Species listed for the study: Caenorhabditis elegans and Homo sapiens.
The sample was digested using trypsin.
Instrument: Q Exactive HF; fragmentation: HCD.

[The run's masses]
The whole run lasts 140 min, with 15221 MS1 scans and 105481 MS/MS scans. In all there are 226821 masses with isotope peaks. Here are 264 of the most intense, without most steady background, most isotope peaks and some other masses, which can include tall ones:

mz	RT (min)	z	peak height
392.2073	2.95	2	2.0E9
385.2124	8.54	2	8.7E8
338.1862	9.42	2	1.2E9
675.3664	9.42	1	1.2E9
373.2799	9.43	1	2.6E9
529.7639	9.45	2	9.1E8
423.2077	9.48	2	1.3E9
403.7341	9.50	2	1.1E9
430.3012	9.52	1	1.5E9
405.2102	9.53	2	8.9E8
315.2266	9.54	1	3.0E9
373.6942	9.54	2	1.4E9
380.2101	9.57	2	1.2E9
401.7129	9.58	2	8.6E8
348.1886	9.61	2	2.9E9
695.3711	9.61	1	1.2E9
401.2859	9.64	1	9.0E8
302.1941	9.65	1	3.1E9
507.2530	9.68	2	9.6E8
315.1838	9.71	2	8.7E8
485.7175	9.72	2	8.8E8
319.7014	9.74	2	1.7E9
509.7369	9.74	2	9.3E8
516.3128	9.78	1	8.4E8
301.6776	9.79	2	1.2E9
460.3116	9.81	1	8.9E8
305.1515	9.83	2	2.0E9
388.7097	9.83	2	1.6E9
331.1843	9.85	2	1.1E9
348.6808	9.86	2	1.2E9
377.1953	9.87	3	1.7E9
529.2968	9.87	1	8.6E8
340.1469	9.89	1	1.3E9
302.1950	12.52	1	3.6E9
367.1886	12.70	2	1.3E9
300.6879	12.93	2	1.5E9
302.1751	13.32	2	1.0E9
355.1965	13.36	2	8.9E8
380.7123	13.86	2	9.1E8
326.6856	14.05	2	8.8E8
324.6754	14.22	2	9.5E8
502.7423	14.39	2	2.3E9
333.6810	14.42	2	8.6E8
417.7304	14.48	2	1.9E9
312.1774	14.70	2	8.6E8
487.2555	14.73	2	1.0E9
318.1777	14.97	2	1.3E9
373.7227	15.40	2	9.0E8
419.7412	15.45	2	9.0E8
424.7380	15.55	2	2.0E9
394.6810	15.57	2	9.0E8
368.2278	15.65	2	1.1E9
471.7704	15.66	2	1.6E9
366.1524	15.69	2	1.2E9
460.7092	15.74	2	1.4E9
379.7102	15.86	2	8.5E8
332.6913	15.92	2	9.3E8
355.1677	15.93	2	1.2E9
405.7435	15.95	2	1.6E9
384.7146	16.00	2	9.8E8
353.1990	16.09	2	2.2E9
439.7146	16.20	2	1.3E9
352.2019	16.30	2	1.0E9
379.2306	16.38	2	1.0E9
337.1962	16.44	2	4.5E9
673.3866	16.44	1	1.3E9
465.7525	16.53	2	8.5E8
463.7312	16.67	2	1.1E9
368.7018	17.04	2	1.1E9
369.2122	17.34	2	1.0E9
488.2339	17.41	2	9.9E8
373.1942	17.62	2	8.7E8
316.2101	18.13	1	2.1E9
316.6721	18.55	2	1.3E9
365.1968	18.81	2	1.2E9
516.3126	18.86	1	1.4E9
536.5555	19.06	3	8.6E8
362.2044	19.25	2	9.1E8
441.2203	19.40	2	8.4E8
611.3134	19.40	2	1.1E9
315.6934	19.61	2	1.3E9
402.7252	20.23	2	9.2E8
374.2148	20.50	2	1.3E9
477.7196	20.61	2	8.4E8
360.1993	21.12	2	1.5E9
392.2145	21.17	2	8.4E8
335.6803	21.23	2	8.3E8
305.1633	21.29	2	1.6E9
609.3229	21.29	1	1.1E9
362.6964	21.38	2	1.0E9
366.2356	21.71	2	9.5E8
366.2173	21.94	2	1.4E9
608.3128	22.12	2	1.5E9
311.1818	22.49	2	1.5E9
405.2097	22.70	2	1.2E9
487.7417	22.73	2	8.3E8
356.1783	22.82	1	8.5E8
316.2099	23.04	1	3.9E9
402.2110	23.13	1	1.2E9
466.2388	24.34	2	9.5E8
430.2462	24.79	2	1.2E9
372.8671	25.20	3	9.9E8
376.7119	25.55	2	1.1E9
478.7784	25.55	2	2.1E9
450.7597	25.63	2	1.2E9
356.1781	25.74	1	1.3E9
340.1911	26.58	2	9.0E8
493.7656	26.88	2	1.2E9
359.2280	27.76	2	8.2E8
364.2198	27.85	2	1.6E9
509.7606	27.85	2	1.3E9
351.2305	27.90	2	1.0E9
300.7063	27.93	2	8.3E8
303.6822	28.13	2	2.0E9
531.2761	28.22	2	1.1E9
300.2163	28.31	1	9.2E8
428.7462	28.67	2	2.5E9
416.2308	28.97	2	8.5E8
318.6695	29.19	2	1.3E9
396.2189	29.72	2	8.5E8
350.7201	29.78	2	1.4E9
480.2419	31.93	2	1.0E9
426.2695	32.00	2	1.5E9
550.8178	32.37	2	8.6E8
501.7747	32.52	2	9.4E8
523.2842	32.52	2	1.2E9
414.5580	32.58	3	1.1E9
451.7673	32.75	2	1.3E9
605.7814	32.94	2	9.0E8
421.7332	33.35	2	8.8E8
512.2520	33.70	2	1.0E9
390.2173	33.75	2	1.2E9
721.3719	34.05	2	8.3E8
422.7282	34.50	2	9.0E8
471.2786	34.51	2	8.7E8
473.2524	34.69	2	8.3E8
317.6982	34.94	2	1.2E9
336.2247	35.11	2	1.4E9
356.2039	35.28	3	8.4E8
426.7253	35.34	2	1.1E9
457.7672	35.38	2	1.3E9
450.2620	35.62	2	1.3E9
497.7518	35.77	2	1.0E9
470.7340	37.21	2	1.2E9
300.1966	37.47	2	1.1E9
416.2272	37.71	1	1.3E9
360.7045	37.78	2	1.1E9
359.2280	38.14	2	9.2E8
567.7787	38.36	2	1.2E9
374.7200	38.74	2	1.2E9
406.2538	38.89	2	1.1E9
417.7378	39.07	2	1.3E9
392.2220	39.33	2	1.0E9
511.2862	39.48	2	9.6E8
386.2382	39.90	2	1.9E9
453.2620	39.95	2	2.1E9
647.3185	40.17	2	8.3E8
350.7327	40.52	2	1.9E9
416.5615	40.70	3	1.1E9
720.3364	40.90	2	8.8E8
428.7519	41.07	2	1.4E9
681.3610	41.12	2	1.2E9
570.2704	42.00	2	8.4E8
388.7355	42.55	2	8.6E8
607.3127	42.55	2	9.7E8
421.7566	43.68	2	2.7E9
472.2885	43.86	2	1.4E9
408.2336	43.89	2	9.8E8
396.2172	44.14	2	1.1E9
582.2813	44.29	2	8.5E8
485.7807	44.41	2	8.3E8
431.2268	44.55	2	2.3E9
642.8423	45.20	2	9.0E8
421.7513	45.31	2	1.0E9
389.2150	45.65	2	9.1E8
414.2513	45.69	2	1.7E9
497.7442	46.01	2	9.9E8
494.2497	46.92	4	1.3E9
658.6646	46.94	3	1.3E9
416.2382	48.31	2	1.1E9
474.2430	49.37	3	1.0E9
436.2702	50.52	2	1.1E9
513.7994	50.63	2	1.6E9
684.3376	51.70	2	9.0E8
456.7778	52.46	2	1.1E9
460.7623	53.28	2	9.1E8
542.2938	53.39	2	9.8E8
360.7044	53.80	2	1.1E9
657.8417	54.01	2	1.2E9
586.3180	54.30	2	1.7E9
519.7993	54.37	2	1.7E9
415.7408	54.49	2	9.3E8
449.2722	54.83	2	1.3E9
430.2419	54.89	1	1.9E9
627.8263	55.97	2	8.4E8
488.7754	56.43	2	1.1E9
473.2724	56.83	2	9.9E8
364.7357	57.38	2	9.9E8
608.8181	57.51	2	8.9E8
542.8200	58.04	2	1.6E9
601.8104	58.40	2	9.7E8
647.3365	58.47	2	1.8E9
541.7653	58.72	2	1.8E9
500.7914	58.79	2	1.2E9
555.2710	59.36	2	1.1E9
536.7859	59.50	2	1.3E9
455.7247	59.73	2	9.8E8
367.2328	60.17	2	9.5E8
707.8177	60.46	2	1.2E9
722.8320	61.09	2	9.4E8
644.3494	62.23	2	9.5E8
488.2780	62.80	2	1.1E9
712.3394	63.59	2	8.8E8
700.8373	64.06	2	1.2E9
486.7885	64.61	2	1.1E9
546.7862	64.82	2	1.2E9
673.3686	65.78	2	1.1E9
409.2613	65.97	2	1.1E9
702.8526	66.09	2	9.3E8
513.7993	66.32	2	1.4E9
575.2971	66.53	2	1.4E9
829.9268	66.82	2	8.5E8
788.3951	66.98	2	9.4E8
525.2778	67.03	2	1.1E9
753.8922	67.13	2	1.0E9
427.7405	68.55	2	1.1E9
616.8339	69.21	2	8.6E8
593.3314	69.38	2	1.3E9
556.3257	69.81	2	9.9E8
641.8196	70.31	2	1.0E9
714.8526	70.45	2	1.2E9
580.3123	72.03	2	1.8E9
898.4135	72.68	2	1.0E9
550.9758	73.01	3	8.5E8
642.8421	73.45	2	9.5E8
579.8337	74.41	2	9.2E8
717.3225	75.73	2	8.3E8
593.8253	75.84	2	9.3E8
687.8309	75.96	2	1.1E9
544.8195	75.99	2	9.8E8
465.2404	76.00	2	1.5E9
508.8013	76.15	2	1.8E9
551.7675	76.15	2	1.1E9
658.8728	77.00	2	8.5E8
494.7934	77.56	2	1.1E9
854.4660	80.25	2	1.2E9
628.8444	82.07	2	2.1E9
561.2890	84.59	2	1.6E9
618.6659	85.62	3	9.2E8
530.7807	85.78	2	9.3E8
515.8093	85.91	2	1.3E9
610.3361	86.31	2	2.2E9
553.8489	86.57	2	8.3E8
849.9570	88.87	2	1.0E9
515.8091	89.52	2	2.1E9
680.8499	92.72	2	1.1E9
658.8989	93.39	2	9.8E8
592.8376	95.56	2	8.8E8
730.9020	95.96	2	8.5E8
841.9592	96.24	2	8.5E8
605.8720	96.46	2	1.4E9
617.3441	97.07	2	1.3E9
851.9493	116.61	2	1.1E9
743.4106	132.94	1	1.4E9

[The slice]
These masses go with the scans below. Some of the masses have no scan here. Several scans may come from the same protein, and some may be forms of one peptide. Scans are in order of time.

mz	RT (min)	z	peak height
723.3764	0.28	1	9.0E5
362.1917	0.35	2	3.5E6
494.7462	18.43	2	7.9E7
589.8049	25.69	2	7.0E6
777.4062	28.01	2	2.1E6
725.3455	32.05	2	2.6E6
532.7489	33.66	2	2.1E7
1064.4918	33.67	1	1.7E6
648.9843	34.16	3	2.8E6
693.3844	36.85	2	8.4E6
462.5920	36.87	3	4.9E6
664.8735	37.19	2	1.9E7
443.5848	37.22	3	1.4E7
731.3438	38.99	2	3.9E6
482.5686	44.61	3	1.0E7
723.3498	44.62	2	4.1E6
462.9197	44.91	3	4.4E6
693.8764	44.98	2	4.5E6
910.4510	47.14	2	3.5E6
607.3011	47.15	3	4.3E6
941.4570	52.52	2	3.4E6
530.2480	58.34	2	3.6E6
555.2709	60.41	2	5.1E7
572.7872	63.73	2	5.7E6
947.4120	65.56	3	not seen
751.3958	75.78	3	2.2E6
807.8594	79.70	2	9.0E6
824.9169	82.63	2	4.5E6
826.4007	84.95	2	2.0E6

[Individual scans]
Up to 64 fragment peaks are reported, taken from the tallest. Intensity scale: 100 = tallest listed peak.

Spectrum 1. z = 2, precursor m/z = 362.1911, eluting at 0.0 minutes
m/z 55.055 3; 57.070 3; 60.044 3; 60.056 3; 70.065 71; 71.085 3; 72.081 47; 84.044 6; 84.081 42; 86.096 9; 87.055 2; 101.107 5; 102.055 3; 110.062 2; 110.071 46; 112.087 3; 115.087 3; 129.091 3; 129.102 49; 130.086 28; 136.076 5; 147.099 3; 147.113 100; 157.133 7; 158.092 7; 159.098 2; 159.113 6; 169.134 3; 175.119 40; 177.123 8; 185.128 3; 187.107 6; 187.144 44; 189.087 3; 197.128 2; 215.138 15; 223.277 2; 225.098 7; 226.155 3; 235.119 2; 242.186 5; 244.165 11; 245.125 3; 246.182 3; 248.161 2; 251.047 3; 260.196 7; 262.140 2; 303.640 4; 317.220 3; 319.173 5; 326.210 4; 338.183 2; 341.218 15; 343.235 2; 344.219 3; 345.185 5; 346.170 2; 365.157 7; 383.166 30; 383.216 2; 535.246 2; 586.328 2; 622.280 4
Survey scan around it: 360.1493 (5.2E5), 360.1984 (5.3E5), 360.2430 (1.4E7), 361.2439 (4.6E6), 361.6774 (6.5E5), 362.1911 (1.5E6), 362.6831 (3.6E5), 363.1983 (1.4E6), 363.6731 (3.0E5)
Top hit: HSSAPPK - 98%
Source protein: FACT complex subunit SPT16 (SUPT16H, Q9Y5B9, Homo sapiens) (or a close relative)
Explained peaks: y1 = 147.113; imm(P) = 70.065; y1-H2O = 129.102; imm(H) = 110.071; imm(K-NH3) = 84.081; b4 = 383.166; y1-NH3 = 130.086; y3 = 341.218; y2 = 244.165; b2 = 225.098; b4-H2O = 365.157; imm(K) = 101.107; y2-H2O = 226.155; imm(S) = 60.044

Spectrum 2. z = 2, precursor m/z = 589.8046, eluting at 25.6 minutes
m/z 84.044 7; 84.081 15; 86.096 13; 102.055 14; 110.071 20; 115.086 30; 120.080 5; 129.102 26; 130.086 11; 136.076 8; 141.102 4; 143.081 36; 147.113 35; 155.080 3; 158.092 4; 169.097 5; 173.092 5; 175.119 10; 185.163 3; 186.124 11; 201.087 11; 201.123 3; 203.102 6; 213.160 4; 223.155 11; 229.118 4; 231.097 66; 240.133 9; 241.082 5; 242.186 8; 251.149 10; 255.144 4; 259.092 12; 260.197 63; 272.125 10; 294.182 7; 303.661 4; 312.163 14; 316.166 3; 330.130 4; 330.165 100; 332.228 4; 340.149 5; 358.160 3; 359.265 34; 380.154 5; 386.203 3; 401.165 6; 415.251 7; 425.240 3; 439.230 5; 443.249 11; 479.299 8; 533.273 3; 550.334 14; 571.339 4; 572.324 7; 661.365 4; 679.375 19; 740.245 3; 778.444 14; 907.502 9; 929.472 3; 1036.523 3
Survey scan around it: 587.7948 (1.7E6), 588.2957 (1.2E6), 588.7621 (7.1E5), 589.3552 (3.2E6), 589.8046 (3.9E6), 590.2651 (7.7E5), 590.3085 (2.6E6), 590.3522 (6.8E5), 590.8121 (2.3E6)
Top hit: AAEEVEAK(cam)FK - 90%
Source protein: MICOS complex subunit MIC19 (CHCHD3, Q9NX63, Homo sapiens)
Explained peaks: b2 = 143.081; y1 = 147.113; a2 = 115.086; y1-H2O = 129.102; y5 = 679.375; imm(K-NH3) = 84.081; y6 = 778.444; imm(E) = 102.055; y4 = 550.334; y1-NH3 = 130.086; b3 = 272.125; y7 = 907.502; y3 = 479.299; imm(E-H2O) = 84.044; y2 = 294.182; b4 = 401.165; imm(F) = 120.080; internal EEV-H2O = 340.149; internal AEE = 330.130; y5-H2O = 661.365; internal EEV = 358.160; internal EAK(cam) = 386.203; y8 = 1036.523; internal EAK(cam)F = 533.273

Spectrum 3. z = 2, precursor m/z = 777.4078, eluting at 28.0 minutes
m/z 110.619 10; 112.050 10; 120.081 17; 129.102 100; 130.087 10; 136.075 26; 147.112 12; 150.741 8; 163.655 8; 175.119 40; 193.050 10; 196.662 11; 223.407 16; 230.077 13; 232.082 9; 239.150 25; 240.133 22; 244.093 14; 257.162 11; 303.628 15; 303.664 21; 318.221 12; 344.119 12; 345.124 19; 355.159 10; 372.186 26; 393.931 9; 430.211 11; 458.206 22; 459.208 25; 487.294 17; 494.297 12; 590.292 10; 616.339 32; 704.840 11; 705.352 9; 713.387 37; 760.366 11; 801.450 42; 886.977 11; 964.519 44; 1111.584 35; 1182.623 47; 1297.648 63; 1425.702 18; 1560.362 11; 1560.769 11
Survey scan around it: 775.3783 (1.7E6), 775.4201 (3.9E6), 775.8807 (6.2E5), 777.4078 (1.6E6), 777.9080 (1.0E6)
Top hit: KQDAFYK(cam)EQLAR - 75%
Source protein: MICOS complex subunit MIC19 (CHCHD3, Q9NX63, Homo sapiens), if the peptide is right
Explained peaks: y10 = 1297.648; y9 = 1182.623; y7 = 964.519; y6 = 801.450; y1 = 175.119; y8 = 1111.584; y5 = 616.339; imm(Y) = 136.075; b3 = 372.186; b2-H2O = 239.150; b2-NH3 = 240.133; y11 = 1425.702; y4 = 487.294; imm(F) = 120.081; internal QD = 244.093; y11-NH3²⁺ = 704.840; b2 = 257.162; b5 = 590.292; b3-NH3 = 355.159

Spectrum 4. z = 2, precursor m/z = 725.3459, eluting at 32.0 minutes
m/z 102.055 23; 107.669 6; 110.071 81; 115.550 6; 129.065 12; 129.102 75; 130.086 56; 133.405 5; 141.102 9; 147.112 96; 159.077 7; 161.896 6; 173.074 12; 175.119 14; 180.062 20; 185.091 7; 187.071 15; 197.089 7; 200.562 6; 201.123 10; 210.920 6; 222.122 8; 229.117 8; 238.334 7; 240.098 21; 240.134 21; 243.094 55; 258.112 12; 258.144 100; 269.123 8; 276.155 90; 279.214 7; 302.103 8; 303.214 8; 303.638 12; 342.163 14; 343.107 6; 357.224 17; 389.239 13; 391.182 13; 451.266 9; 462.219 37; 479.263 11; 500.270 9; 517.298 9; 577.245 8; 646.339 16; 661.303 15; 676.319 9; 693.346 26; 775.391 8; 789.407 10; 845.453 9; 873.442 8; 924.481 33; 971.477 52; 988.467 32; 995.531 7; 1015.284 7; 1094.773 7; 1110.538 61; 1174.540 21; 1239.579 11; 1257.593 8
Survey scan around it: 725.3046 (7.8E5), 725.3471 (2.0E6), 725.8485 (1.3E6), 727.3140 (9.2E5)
Top hit: ERVM(ox)EIVDADEK - 99%
Source protein: FACT complex subunit SPT16 (SUPT16H, Q9Y5B9, Homo sapiens)
Explained peaks: y2-H2O = 258.144; y1 = 147.112; y2 = 276.155; y1-H2O = 129.102; b10-CH4SO = 1110.538; y1-NH3 = 130.086; y4 = 462.219; b8-CH4SO = 924.481; b8 = 988.467; p-CH4SO²⁺ = 693.346; a1 = 102.055; b10 = 1174.540; a3 = 357.224; internal DA = 187.071; b5 = 661.303; y3 = 391.182; b11-CH4SO = 1239.579; y7 = 789.407; a7 = 845.453; y6 = 676.319; y5 = 577.245; b7 = 873.442; b2-NH3 = 269.123; internal DA-CO = 159.077

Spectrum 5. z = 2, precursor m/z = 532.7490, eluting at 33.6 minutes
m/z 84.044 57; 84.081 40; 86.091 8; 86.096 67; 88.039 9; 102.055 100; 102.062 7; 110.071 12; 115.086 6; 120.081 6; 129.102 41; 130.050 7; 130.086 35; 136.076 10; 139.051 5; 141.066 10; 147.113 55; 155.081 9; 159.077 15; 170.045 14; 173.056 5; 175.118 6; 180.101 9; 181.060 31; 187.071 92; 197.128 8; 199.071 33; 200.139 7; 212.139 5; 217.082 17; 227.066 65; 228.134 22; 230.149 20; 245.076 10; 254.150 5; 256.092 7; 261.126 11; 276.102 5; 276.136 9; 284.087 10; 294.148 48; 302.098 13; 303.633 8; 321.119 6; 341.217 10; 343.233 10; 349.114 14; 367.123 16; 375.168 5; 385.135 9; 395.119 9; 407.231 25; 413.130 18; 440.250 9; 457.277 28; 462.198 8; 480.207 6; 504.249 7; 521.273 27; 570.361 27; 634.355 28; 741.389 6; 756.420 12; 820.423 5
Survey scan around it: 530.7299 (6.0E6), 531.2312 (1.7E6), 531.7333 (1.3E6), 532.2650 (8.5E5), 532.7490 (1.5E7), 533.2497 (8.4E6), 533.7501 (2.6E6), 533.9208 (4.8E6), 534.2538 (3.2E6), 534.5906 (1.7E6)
Top hit: EDGELNLM(ox)K - 99%
Source protein: FACT complex subunit SPT16 (SUPT16H, Q9Y5B9, Homo sapiens)
Explained peaks: a1 = 102.055; internal GE = 187.071; imm(L/I) = 86.096; b2-H2O = 227.066; imm(E-H2O) = 84.044; y1 = 147.113; y2 = 294.148; y1-H2O = 129.102; imm(K-NH3) = 84.081; y1-NH3 = 130.086; y5 = 634.355; y4-CH4SO = 457.277; y4 = 521.273; y5-CH4SO = 570.361; y3 = 407.231; internal LN = 228.134; y2-CH4SO = 230.149; b4-H2O = 413.130; a2 = 217.082; internal GE-CO = 159.077; b3 = 302.098; y7-CH4SO = 756.420; internal LM(ox) = 261.126; b3-H2O = 284.087; b2 = 245.076; internal LNL = 341.217; y3-CH4SO = 343.233; imm(D) = 88.039; y2-H2O = 276.136; y4-NH3 = 504.249; internal LN-CO = 200.139; internal NLM(ox) = 375.168; y7 = 820.423; internal DG = 173.056

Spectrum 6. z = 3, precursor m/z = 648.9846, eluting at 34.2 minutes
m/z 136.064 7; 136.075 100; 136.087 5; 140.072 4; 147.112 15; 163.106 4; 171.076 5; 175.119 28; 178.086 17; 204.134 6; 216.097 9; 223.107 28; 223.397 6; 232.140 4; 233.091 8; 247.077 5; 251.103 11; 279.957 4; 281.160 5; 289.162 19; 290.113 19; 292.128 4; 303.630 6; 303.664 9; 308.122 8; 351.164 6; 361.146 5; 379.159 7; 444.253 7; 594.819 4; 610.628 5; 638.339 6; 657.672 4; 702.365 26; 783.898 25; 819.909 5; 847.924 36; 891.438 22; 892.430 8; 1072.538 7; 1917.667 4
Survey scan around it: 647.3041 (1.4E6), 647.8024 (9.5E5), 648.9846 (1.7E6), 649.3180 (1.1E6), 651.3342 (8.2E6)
Top hit: YSGAYGASVSDEELK(cam)RR - 70%
Source protein: MICOS complex subunit MIC19 (CHCHD3, Q9NX63, Homo sapiens), if the peptide is right
Explained peaks: imm(Y) = 136.075; y15²⁺ = 847.924; y1 = 175.119; a2 = 223.107; y12²⁺ = 702.365; y13²⁺ = 783.898; y16²⁺ = 891.438; b3-H2O = 290.113; b2 = 251.103; internal SGA = 216.097; b3 = 308.122; b2-H2O = 233.091; y6²⁺ = 444.253; y8-NH3 = 1072.538; b4 = 379.159; a4 = 351.164; y10²⁺ = 638.339; b4-H2O = 361.146; y9²⁺ = 594.819; internal GAY = 292.128

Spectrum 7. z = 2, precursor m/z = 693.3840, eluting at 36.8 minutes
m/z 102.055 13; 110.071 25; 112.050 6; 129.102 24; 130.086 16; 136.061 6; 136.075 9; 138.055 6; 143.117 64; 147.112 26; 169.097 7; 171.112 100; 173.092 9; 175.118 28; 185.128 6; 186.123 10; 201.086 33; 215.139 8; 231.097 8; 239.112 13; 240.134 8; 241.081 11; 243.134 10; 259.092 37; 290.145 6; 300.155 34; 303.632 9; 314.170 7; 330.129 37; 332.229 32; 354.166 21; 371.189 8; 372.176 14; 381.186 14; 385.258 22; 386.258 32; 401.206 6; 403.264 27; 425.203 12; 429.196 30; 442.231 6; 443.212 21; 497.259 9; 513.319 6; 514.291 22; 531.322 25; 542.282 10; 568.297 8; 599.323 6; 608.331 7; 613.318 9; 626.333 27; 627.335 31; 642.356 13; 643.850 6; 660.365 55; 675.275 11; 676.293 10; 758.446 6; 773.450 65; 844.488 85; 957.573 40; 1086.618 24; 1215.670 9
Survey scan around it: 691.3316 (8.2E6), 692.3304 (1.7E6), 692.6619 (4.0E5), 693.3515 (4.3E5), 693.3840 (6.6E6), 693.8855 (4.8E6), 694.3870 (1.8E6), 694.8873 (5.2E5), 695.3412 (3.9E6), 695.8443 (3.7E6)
Top hit: VAEELALEQAK(cam)K - 90%
Source protein: MICOS complex subunit MIC19 (CHCHD3, Q9NX63, Homo sapiens)
Explained peaks: b2 = 171.112; y7 = 844.488; y6 = 773.450; a2 = 143.117; y5 = 660.365; y8 = 957.573; internal AEE = 330.129; internal EE = 259.092; b3 = 300.155; internal AE = 201.086; y2 = 332.229; b4 = 429.196; y3 = 403.264; y1 = 147.112; y4 = 531.322; y9 = 1086.618; y1-H2O = 129.102; y3-H2O = 385.258; internal EEL-H2O = 354.166; internal AEEL = 443.212; y1-NH3 = 130.086; internal EEL = 372.176; imm(E) = 102.055; y5-H2O = 642.356; internal EE-H2O = 241.081; b5 = 542.282; internal EL = 243.134; b6 = 613.318; internal AE-CO = 173.092; internal EL-CO = 215.139; internal EE-CO = 231.097; internal LEQ = 371.189; internal ELA = 314.170; y10²⁺ = 608.331; a4 = 401.206; y11²⁺ = 643.850; internal ALEQ = 442.231; internal LA = 185.128; y10-H2O²⁺ = 599.323

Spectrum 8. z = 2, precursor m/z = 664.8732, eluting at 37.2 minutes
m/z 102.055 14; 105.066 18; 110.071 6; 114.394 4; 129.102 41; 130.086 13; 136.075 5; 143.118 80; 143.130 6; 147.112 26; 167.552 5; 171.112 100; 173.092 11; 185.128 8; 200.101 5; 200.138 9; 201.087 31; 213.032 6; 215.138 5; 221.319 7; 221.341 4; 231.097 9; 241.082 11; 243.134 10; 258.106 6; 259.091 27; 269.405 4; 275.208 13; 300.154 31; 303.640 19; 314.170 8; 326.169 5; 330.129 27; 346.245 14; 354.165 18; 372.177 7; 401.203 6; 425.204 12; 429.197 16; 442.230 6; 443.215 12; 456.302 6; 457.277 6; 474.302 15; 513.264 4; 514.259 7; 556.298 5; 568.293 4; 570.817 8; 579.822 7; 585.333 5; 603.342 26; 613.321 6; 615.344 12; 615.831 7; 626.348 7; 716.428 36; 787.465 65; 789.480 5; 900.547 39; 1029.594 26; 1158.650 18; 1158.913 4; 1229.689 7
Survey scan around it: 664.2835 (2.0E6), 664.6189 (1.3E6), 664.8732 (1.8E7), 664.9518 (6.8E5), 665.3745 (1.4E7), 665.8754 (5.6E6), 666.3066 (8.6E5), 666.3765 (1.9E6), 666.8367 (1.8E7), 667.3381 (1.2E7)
Relative to scan 7, this peptide measures about 57.02 Da lighter. Recurring here: that scan's b2, b3, b4, b6 and y1. Shifted by that mass: scan 7's y2 to 275.208, y3 to 346.245, y4 to 474.302, y5 to 603.342, y6 to 716.428.
Top hit: VAEELALEQAKK - 99%
Source protein: MICOS complex subunit MIC19 (CHCHD3, Q9NX63, Homo sapiens)
Explained peaks: b2 = 171.112; a2 = 143.118; y7 = 787.465; y1-H2O = 129.102; y8 = 900.547; y6 = 716.428; internal AE = 201.087; b3 = 300.154; internal AEE = 330.129; internal EE = 259.091; y1 = 147.112; y5 = 603.342; y9 = 1029.594; internal EEL-H2O = 354.165; y10 = 1158.650; b4 = 429.197; y4 = 474.302; imm(E) = 102.055; y3 = 346.245; y2 = 275.208; y1-NH3 = 130.086; internal AEEL = 443.215; y11²⁺ = 615.344; internal EE-H2O = 241.082; internal AE-CO = 173.092; internal EL = 243.134; internal EE-CO = 231.097; internal AK = 200.138; internal LA = 185.128; internal ELA = 314.170; y10-H2O²⁺ = 570.817; y10²⁺ = 579.822; y11 = 1229.689; internal EEL = 372.177; b6 = 613.321; y4-NH3 = 457.277; internal EQ = 258.106; internal ALEQ = 442.230; a4 = 401.203; y5-H2O = 585.333; internal EL-CO = 215.138; internal QA = 200.101

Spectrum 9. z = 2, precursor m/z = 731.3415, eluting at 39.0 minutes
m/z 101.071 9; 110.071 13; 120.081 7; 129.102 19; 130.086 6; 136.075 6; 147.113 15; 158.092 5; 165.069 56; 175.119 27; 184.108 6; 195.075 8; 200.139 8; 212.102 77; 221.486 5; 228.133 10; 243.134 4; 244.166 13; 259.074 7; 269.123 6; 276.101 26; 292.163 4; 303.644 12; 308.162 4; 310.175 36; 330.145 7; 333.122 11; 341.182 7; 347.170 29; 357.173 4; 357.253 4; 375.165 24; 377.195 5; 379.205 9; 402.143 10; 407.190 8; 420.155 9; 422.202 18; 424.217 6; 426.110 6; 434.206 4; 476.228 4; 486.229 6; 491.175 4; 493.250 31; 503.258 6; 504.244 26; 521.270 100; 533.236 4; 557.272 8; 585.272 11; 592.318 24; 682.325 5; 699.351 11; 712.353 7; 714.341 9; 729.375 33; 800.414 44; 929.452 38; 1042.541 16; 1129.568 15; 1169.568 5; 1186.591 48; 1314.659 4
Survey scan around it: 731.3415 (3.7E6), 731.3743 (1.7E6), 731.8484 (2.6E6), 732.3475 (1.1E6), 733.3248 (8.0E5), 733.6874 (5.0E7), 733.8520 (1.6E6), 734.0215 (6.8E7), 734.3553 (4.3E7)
Top hit: M(ox)QGSLEAHVNGFR - 90%
Source protein: FACT complex subunit SPT16 (SUPT16H, Q9Y5B9, Homo sapiens)
Explained peaks: b2-CH4SO = 212.102; y11 = 1186.591; y7 = 800.414; y8 = 929.452; y6 = 729.375; y4 = 493.250; y1 = 175.119; b2 = 276.101; y5 = 592.318; y9 = 1042.541; y10 = 1129.568; imm(H) = 110.071; b3 = 333.122; p-CH4SO²⁺ = 699.351; b4-H2O = 402.143; imm(Q) = 101.071; y3 = 379.205; b4 = 420.155; b2-NH3 = 259.074; y6-NH3 = 712.353; imm(F) = 120.081; b3-CH4SO = 269.123; y11-NH3 = 1169.568; y1-NH3 = 158.092; y4-NH3 = 476.228; y12 = 1314.659; b5 = 533.236

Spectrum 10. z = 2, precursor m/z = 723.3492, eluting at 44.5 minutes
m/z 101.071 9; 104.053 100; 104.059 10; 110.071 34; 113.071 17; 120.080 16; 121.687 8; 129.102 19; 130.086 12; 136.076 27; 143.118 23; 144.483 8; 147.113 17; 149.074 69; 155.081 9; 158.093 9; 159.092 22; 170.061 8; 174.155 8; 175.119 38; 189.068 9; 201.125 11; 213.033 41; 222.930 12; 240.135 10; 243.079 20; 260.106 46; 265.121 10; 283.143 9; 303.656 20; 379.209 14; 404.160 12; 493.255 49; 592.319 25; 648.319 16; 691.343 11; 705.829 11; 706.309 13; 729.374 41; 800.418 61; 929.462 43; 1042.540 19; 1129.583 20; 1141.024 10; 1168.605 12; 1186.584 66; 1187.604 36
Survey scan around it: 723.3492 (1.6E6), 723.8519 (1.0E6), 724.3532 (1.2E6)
Against scan 9, the neutral mass is about 15.98 Da lighter. Recurring here: that scan's y4, y5, y6, y7, y8, y9, y10 and y11. Shifted by that mass: scan 9's b4 to 404.160.
Top hit: MQGSLEAHVNGFR - 99%
Source protein: FACT complex subunit SPT16 (SUPT16H, Q9Y5B9, Homo sapiens)
Explained peaks: imm(M) = 104.053; y11 = 1186.584; y7 = 800.418; y4 = 493.255; b2 = 260.106; y8 = 929.462; y6 = 729.374; y1 = 175.119; imm(H) = 110.071; y5 = 592.319; y10 = 1129.583; b2-NH3 = 243.079; y9 = 1042.540; imm(F) = 120.080; y3 = 379.209; y11-H2O = 1168.605; b4 = 404.160; internal SL = 201.125; y1-NH3 = 158.093; imm(Q) = 101.071

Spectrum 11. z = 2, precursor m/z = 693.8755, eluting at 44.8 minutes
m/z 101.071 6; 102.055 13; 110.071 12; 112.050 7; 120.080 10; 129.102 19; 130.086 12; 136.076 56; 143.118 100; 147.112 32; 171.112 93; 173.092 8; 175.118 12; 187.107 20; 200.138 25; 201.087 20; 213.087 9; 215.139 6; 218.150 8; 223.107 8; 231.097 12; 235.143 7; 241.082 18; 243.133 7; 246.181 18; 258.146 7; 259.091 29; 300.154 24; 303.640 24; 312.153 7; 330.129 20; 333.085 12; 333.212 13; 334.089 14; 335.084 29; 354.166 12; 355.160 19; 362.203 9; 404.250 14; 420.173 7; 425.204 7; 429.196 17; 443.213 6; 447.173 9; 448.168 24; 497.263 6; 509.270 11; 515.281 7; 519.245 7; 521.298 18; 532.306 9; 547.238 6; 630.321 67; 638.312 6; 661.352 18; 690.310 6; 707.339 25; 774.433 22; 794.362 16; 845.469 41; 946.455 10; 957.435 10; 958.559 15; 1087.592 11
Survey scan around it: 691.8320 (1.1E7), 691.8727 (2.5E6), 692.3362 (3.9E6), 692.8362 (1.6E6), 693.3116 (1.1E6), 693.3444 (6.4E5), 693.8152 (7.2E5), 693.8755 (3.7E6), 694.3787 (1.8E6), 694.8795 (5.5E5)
Against scan 7, the neutral mass is about 0.98 Da heavier. Recurring here: that scan's b2, b3, b4 and y1. Shifted by that mass: scan 7's y2 to 333.212, y3 to 404.250, y4 to 532.306, y5 to 661.352, y6 to 774.433.
Top hit: VAEELALEQAK(cm)K - 75%
Source protein: MICOS complex subunit MIC19 (CHCHD3, Q9NX63, Homo sapiens), if the peptide is right
Explained peaks: a2 = 143.118; b2 = 171.112; y7 = 845.469; y1 = 147.112; b3 = 300.154; y6 = 774.433; internal AEE = 330.129; y1-H2O = 129.102; y5 = 661.352; b4 = 429.196; y8 = 958.559; y3 = 404.250; imm(E) = 102.055; y2 = 333.212; y1-NH3 = 130.086; y9 = 1087.592; y4 = 532.306; y4-NH3 = 515.281; internal AEEL = 443.213; imm(Q) = 101.071

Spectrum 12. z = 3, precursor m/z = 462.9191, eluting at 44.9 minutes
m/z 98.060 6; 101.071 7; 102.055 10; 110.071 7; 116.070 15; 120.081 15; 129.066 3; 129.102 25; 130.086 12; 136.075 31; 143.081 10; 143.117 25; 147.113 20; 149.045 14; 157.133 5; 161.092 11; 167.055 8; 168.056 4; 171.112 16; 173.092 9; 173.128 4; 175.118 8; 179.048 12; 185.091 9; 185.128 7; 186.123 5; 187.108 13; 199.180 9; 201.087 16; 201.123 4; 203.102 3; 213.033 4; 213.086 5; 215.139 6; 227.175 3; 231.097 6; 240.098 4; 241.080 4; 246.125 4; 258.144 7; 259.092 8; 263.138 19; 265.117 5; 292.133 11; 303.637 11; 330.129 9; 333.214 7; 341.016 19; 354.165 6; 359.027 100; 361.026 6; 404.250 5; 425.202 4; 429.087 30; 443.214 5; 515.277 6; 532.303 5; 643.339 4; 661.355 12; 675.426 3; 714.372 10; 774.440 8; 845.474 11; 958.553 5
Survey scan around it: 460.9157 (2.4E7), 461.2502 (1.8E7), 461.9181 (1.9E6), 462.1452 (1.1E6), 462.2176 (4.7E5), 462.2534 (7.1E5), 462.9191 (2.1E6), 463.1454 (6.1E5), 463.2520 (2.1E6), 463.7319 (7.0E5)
Relative to scan 7, this peptide measures about 0.98 Da heavier. Recurring here: scan 7's b2 and y1. Moved by the same mass: scan 7's y2 to 333.214, y3 to 404.250, y4 to 532.303, y5 to 661.355, y6 to 774.440.
Top hit: VAEELALEQAK(cm)K - 75%
Source protein: MICOS complex subunit MIC19 (CHCHD3, Q9NX63, Homo sapiens), if the peptide is right
Explained peaks: y1-H2O = 129.102; a2 = 143.117; y1 = 147.113; b2 = 171.112; y1-NH3 = 130.086; y5 = 661.355; y7 = 845.474; imm(E) = 102.055; internal AEE = 330.129; y6 = 774.440; imm(Q) = 101.071; y4-NH3²⁺ = 258.144; y2 = 333.214; y4-NH3 = 515.277; y8 = 958.553; y4 = 532.303; internal AEEL = 443.214; y3 = 404.250; y5-H2O = 643.339

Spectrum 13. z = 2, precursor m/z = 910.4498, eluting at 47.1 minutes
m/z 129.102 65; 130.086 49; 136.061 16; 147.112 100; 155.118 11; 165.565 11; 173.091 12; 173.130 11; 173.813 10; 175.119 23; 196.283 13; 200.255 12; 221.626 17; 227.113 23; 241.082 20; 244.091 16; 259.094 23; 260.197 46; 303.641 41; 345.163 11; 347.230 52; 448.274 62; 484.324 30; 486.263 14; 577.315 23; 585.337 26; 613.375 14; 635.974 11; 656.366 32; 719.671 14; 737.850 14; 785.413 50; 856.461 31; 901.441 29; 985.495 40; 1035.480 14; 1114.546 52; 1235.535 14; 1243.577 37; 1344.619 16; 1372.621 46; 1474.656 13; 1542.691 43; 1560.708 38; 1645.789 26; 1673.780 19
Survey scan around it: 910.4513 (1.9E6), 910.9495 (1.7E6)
Top hit: SRLEVAEAEEEETSIK - 99%
Source protein: WD repeat-containing protein 46 (WDR46, O15213, Homo sapiens)
Explained peaks: y1 = 147.112; y1-H2O = 129.102; y4 = 448.274; y3 = 347.230; b10 = 1114.546; b7 = 785.413; y1-NH3 = 130.086; y2 = 260.197; b12 = 1372.621; b14-H2O = 1542.691; b9 = 985.495; b14 = 1560.708; b11 = 1243.577; b6 = 656.366; b8 = 856.461; p-H2O²⁺ = 901.441; a15 = 1645.789; b5 = 585.337; y5 = 577.315; b2-NH3 = 227.113; internal EE = 259.094; internal EE-H2O = 241.082; b15 = 1673.780; a12 = 1344.619; b4 = 486.263; y9 = 1035.480

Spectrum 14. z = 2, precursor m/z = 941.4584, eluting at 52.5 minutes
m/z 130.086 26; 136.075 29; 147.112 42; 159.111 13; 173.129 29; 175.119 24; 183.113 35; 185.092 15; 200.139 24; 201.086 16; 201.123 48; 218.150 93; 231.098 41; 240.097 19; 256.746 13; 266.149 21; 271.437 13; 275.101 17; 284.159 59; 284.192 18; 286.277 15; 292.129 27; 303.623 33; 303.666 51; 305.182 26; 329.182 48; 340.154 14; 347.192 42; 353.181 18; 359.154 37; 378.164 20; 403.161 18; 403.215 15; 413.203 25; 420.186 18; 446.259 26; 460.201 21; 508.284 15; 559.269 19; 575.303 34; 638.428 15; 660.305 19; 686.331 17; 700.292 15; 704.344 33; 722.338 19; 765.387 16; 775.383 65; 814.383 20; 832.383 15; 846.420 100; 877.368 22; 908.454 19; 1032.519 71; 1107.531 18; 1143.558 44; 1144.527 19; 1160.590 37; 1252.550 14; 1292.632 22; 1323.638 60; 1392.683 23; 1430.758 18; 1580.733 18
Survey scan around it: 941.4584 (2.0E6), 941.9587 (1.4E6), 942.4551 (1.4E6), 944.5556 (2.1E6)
Top hit: VTTEQYQK(cm)AAEEVEAK - 75%
Source protein: MICOS complex subunit MIC19 (CHCHD3, Q9NX63, Homo sapiens), if the peptide is right
Explained peaks: y8 = 846.420; y2 = 218.150; y9 = 1032.519; y7 = 775.383; y11 = 1323.638; b3-H2O = 284.159; b2 = 201.123; y3-H2O = 329.182; y10-NH3 = 1143.558; y1 = 147.112; y3 = 347.192; internal TE = 231.098; internal TEQ = 359.154; y10 = 1160.590; b2-H2O = 183.113; y5 = 575.303; y6 = 704.344; imm(Y) = 136.075; a2 = 173.129; internal QY = 292.129; y4 = 446.259; y1-NH3 = 130.086; b4-H2O = 413.203; y2-H2O = 200.139; internal TTEQ = 460.201; b5 = 559.269; b6 = 722.338; b9 = 1107.531; internal QYQ = 420.186; y13 = 1580.733; y6-H2O = 686.331; internal AE = 201.086; b7-H2O = 832.383

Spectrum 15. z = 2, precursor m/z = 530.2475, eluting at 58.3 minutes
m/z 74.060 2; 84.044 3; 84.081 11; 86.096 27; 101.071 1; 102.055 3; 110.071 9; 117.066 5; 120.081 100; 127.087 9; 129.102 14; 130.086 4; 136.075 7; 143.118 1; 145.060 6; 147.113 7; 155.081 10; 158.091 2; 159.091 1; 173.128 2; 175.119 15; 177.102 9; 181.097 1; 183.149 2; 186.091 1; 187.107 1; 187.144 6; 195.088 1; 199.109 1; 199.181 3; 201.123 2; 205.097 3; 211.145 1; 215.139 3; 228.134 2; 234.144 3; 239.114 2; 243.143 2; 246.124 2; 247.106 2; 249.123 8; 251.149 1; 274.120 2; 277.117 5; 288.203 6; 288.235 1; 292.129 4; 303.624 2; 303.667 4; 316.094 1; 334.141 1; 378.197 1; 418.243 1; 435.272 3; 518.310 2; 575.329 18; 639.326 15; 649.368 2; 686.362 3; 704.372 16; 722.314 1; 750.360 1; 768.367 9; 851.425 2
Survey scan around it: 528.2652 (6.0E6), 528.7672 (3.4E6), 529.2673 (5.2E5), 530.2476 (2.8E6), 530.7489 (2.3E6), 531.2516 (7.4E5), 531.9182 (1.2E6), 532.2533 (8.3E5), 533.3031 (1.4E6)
Top hit: SGFEGM(ox)FIR - 99%
Source protein: E3 SUMO-protein ligase RanBP2 (RANBP2, P49792, Homo sapiens)
Explained peaks: imm(F) = 120.081; imm(L/I) = 86.096; y5-CH4SO = 575.329; y6-CH4SO = 704.372; y1 = 175.119; y5 = 639.326; internal GF-CO = 177.102; y6 = 768.367; internal FE-CO = 249.123; b2 = 145.060; y2 = 288.203; internal FE = 277.117; a2 = 117.066; b3 = 292.129; imm(E) = 102.055; imm(E-H2O) = 84.044; y3 = 435.272; internal GF = 205.097; y4-CH4SO = 518.310; b3-H2O = 274.120; y1-NH3 = 158.091; y6-H2O = 750.360; y3-NH3 = 418.243; internal GFE = 334.141

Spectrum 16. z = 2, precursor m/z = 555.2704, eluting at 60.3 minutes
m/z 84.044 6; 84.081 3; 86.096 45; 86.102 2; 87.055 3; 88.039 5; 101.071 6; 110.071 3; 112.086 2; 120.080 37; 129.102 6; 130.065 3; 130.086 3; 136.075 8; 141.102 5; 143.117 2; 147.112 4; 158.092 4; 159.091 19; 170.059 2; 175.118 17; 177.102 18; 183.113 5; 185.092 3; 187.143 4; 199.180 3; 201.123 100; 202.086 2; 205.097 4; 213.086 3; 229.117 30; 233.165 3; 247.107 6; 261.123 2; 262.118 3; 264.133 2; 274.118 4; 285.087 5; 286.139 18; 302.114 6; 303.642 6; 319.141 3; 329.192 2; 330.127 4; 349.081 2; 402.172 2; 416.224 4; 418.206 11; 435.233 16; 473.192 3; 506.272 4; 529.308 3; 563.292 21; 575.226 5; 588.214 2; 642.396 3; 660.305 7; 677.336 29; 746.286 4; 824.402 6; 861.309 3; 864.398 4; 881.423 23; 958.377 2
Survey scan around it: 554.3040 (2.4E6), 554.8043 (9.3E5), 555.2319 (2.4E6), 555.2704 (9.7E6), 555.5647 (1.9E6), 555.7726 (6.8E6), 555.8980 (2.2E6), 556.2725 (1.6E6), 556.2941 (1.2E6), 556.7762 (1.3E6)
Top hit: DLGFNGAPYR - 99%
Source protein: FACT complex subunit SPT16 (SUPT16H, Q9Y5B9, Homo sapiens)
Explained peaks: a2 = 201.123; imm(L/I) = 86.096; imm(F) = 120.080; b2 = 229.117; y6 = 677.336; y8 = 881.423; y5 = 563.292; b3 = 286.139; internal GF-CO = 177.102; y1 = 175.118; y3 = 435.233; y3-NH3 = 418.206; imm(Y) = 136.075; y6-NH3 = 660.305; y7 = 824.402; a1 = 88.039; y8-NH3 = 864.398; y4 = 506.272; y1-NH3 = 158.092; internal GF = 205.097; imm(N) = 87.055; internal FN = 262.118; internal GFN = 319.141; internal PY = 261.123; imm(R-NH3) = 112.086

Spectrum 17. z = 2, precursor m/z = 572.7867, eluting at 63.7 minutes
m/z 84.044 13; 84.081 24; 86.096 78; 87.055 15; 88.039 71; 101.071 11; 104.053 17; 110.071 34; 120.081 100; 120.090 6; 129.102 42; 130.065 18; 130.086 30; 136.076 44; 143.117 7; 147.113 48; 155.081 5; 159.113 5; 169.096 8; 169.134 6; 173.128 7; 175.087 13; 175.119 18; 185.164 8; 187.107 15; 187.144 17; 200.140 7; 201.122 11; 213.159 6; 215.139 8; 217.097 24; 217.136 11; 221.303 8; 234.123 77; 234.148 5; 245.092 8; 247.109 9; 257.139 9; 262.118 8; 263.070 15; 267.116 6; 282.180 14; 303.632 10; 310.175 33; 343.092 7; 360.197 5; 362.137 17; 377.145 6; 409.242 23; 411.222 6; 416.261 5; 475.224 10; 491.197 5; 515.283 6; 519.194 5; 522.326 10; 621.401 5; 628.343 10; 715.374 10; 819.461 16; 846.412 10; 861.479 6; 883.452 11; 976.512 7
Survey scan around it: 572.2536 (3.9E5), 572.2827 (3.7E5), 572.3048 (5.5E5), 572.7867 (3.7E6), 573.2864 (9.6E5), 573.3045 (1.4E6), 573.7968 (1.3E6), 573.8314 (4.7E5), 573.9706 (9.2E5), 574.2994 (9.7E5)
Top hit: NFDM(ox)VIVYK - 99%
Source protein: FACT complex subunit SPT16 (SUPT16H, Q9Y5B9, Homo sapiens)
Explained peaks: imm(F) = 120.081; imm(L/I) = 86.096; a2 = 234.123; imm(D) = 88.039; y1 = 147.113; imm(Y) = 136.076; y1-H2O = 129.102; y2 = 310.175; y1-NH3 = 130.086; imm(K-NH3) = 84.081; y3 = 409.242; internal DM(ox)V = 362.137; imm(M) = 104.053; y7-CH4SO = 819.461; a1 = 87.055; internal DM(ox) = 263.070; y7 = 883.452; y4 = 522.326; internal M(ox)V = 247.109; b2-NH3 = 245.092; internal VI-CO = 185.164; b2 = 262.118; internal VI = 213.159; b3 = 377.145; y5 = 621.401

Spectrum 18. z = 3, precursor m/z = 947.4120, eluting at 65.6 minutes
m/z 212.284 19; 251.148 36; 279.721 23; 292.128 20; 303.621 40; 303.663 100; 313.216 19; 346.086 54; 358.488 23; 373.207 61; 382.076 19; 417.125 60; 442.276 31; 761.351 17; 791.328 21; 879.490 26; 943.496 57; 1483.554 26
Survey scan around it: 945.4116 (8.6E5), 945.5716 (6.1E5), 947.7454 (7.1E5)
Top hit: DDDAYKTEDSDDIHFEPVVQM(ox)PEK selected as M+1 - 60%
Source protein: E3 SUMO-protein ligase RanBP2 (RANBP2, P49792, Homo sapiens) (or a close relative), if the peptide is right
Explained peaks: y3 = 373.207; b4 = 417.125; y8 = 943.496; b3 = 346.086; internal IH = 251.148; y8-CH4SO = 879.490; b13 = 1483.554; b7-H2O = 791.328

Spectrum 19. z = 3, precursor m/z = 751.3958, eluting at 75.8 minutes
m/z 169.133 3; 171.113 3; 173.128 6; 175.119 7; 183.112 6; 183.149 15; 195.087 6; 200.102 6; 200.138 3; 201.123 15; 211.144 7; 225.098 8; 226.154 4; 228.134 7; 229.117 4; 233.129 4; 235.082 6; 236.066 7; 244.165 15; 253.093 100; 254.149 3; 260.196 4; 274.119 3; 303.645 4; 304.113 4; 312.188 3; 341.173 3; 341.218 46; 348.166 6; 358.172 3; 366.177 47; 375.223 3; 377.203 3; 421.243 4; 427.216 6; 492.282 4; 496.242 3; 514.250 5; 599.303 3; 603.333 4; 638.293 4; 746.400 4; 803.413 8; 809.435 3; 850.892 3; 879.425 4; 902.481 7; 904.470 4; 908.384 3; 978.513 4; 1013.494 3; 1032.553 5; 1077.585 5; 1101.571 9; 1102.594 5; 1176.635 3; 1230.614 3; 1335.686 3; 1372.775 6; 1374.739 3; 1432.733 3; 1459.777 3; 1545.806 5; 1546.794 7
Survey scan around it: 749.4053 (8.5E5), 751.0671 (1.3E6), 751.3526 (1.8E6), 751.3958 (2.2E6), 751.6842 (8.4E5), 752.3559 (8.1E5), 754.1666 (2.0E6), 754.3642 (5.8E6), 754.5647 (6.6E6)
Top hit: DHIPITDSPVVVQQHMLPPK selected as M+1 - 85%
Source protein: Nuclear pore complex protein Nup155 (NUP155, O75694, Homo sapiens)
Explained peaks: b2 = 253.093; b3 = 366.177; y3 = 341.218; internal IP-CO = 183.149; y2 = 244.165; a2 = 225.098; internal VQ = 228.134; internal IP = 211.144; b2-H2O = 235.082; b3-H2O = 348.166; y12 = 1372.775; internal PITD = 427.216; y9 = 1077.585; internal PITDS = 514.250; y8 = 978.513; y2-H2O = 226.154; internal TDS = 304.113; b8 = 879.425; internal VQ-CO = 200.138; y3²⁺ = 171.113

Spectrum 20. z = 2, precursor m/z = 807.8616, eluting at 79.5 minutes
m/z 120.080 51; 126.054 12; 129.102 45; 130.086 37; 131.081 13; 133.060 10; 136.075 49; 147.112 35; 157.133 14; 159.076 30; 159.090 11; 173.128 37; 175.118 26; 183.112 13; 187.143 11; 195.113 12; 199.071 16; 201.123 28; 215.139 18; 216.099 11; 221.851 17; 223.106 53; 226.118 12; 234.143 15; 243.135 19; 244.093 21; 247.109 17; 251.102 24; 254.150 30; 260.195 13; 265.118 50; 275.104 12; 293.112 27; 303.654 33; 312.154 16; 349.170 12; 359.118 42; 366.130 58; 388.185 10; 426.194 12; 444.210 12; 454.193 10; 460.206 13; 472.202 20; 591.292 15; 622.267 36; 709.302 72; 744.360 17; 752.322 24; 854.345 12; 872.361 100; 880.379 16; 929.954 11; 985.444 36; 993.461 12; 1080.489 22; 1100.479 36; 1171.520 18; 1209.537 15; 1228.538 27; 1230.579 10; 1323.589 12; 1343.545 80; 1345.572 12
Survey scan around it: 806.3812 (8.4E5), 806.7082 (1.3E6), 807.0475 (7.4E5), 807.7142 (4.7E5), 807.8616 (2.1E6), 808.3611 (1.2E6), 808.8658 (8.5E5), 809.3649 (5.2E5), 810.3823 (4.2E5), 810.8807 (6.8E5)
Top hit: EYLESLQ(deam)C(cam)LESDK - 98%
Source protein: E3 SUMO-protein ligase RanBP2 (RANBP2, P49792, Homo sapiens) (or a close relative)
Explained peaks: a2 = 265.118; imm(Y) = 136.075; y1-H2O = 129.102; y1-NH3 = 130.086; b5 = 622.267; y1 = 147.112; b2 = 293.112; y9 = 1080.489; y7 = 880.379; y5 = 591.292; y10 = 1209.537; y4-H2O = 460.206; y3 = 349.170; b2-H2O = 275.104; y8 = 993.461; b3-H2O = 388.185

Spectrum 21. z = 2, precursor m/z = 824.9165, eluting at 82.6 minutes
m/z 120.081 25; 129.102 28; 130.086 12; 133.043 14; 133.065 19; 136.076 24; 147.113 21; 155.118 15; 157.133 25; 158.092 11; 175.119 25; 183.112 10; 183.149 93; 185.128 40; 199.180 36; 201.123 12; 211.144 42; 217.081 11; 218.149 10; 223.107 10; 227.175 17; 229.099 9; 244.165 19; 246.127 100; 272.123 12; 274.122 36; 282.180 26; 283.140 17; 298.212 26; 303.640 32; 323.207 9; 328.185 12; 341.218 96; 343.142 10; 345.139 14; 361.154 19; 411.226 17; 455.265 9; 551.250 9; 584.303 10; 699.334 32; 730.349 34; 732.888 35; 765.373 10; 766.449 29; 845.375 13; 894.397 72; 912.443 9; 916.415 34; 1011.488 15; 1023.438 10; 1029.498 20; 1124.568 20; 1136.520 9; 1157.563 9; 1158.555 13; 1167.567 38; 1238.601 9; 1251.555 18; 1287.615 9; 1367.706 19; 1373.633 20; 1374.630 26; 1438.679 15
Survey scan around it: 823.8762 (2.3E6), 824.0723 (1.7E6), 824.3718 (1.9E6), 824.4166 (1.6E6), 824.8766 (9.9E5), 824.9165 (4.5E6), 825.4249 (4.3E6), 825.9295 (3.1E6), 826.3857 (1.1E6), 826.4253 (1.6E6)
Top hit: PIAEAPSAFTLGSEMK - 99%
Source protein: E3 SUMO-protein ligase RanBP2 (RANBP2, P49792, Homo sapiens)
Explained peaks: a2 = 183.149; b2 = 211.144; y11 = 1167.567; y1-H2O = 129.102; b3 = 282.180; imm(F) = 120.081; y1 = 147.113; b4 = 411.226; y14 = 1438.679; y1-NH3 = 130.086; internal AEA = 272.123; y7 = 765.373; y5 = 551.250; y12 = 1238.601; y8 = 912.443

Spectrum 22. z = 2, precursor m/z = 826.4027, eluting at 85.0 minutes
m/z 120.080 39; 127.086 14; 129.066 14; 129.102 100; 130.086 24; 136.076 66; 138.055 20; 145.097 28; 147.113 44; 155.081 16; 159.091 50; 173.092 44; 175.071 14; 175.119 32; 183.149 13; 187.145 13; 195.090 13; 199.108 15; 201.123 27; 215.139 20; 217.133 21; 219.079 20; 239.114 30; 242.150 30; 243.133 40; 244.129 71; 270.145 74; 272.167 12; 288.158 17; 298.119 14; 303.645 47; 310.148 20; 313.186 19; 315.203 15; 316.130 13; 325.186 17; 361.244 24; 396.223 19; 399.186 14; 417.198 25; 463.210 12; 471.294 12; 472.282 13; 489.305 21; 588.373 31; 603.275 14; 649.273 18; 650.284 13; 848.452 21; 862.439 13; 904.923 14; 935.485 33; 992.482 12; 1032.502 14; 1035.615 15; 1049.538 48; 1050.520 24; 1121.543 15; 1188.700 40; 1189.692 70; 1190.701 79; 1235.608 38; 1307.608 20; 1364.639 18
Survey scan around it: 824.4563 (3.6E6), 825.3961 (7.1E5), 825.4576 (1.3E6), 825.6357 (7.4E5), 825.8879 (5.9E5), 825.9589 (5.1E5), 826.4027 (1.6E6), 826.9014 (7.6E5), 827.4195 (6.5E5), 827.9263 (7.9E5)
Top hit: unassigned

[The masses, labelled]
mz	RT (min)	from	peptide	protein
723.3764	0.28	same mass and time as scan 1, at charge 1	HSSAPPK	SUPT16H (or a close relative)
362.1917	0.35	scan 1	HSSAPPK	SUPT16H (or a close relative)
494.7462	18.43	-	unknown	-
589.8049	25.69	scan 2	AAEEVEAK(cam)FK	CHCHD3
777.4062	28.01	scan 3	KQDAFYK(cam)EQLAR (uncertain)	CHCHD3, if the peptide is right
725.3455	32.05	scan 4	ERVM(ox)EIVDADEK	SUPT16H
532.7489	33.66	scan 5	EDGELNLM(ox)K	SUPT16H
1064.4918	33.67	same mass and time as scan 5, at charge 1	EDGELNLM(ox)K	SUPT16H
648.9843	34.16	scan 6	YSGAYGASVSDEELK(cam)RR (uncertain)	CHCHD3, if the peptide is right
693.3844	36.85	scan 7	VAEELALEQAK(cam)K	CHCHD3
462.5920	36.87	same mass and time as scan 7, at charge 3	VAEELALEQAK(cam)K	CHCHD3
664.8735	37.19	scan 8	VAEELALEQAKK	CHCHD3
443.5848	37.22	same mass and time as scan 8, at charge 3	VAEELALEQAKK	CHCHD3
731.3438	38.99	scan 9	M(ox)QGSLEAHVNGFR	SUPT16H
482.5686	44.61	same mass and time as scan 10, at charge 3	MQGSLEAHVNGFR	SUPT16H
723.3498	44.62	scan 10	MQGSLEAHVNGFR	SUPT16H
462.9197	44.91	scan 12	VAEELALEQAK(cm)K (uncertain)	CHCHD3, if the peptide is right
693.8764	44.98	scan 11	VAEELALEQAK(cm)K (uncertain)	CHCHD3, if the peptide is right
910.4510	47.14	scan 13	SRLEVAEAEEEETSIK	WDR46
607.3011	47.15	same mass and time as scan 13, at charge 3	SRLEVAEAEEEETSIK	WDR46
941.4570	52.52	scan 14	VTTEQYQK(cm)AAEEVEAK (uncertain)	CHCHD3, if the peptide is right
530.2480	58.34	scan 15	SGFEGM(ox)FIR	RANBP2
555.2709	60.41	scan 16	DLGFNGAPYR	SUPT16H
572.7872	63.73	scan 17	NFDM(ox)VIVYK	SUPT16H
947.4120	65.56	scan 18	DDDAYKTEDSDDIHFEPVVQM(ox)PEK selected as M+1 (uncertain)	RANBP2 (or a close relative), if the peptide is right
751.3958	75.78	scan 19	DHIPITDSPVVVQQHMLPPK selected as M+1	NUP155
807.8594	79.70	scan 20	EYLESLQ(deam)C(cam)LESDK	RANBP2 (or a close relative)
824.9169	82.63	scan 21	PIAEAPSAFTLGSEMK	RANBP2
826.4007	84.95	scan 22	unknown	-

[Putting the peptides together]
- Scans 1, 4, 5, 9, 10, 16 and 17: 6 peptides of FACT complex subunit SPT16 (SUPT16H, Q9Y5B9, Homo sapiens). These scans cover residues 176-184, 200-211, 676-688, 803-812, 854-862 and 1037-1043 of its 1047 residues. 1 of the peptides could also come from a close relative.
- Scans 2, 7 and 8: 2 peptides of MICOS complex subunit MIC19 (CHCHD3, Q9NX63, Homo sapiens). These scans cover residues 66-77 and 166-175 of its 227 residues. Scans 3, 6, 11, 12 and 14 may belong here too.
- Scans 15, 20 and 21: 3 peptides of E3 SUMO-protein ligase RanBP2 (RANBP2, P49792, Homo sapiens). These scans cover residues 213-225, 1773-1781 and 1813-1828 of its 3224 residues. 1 of the peptides could also come from a close relative. Scan 18 may belong here too.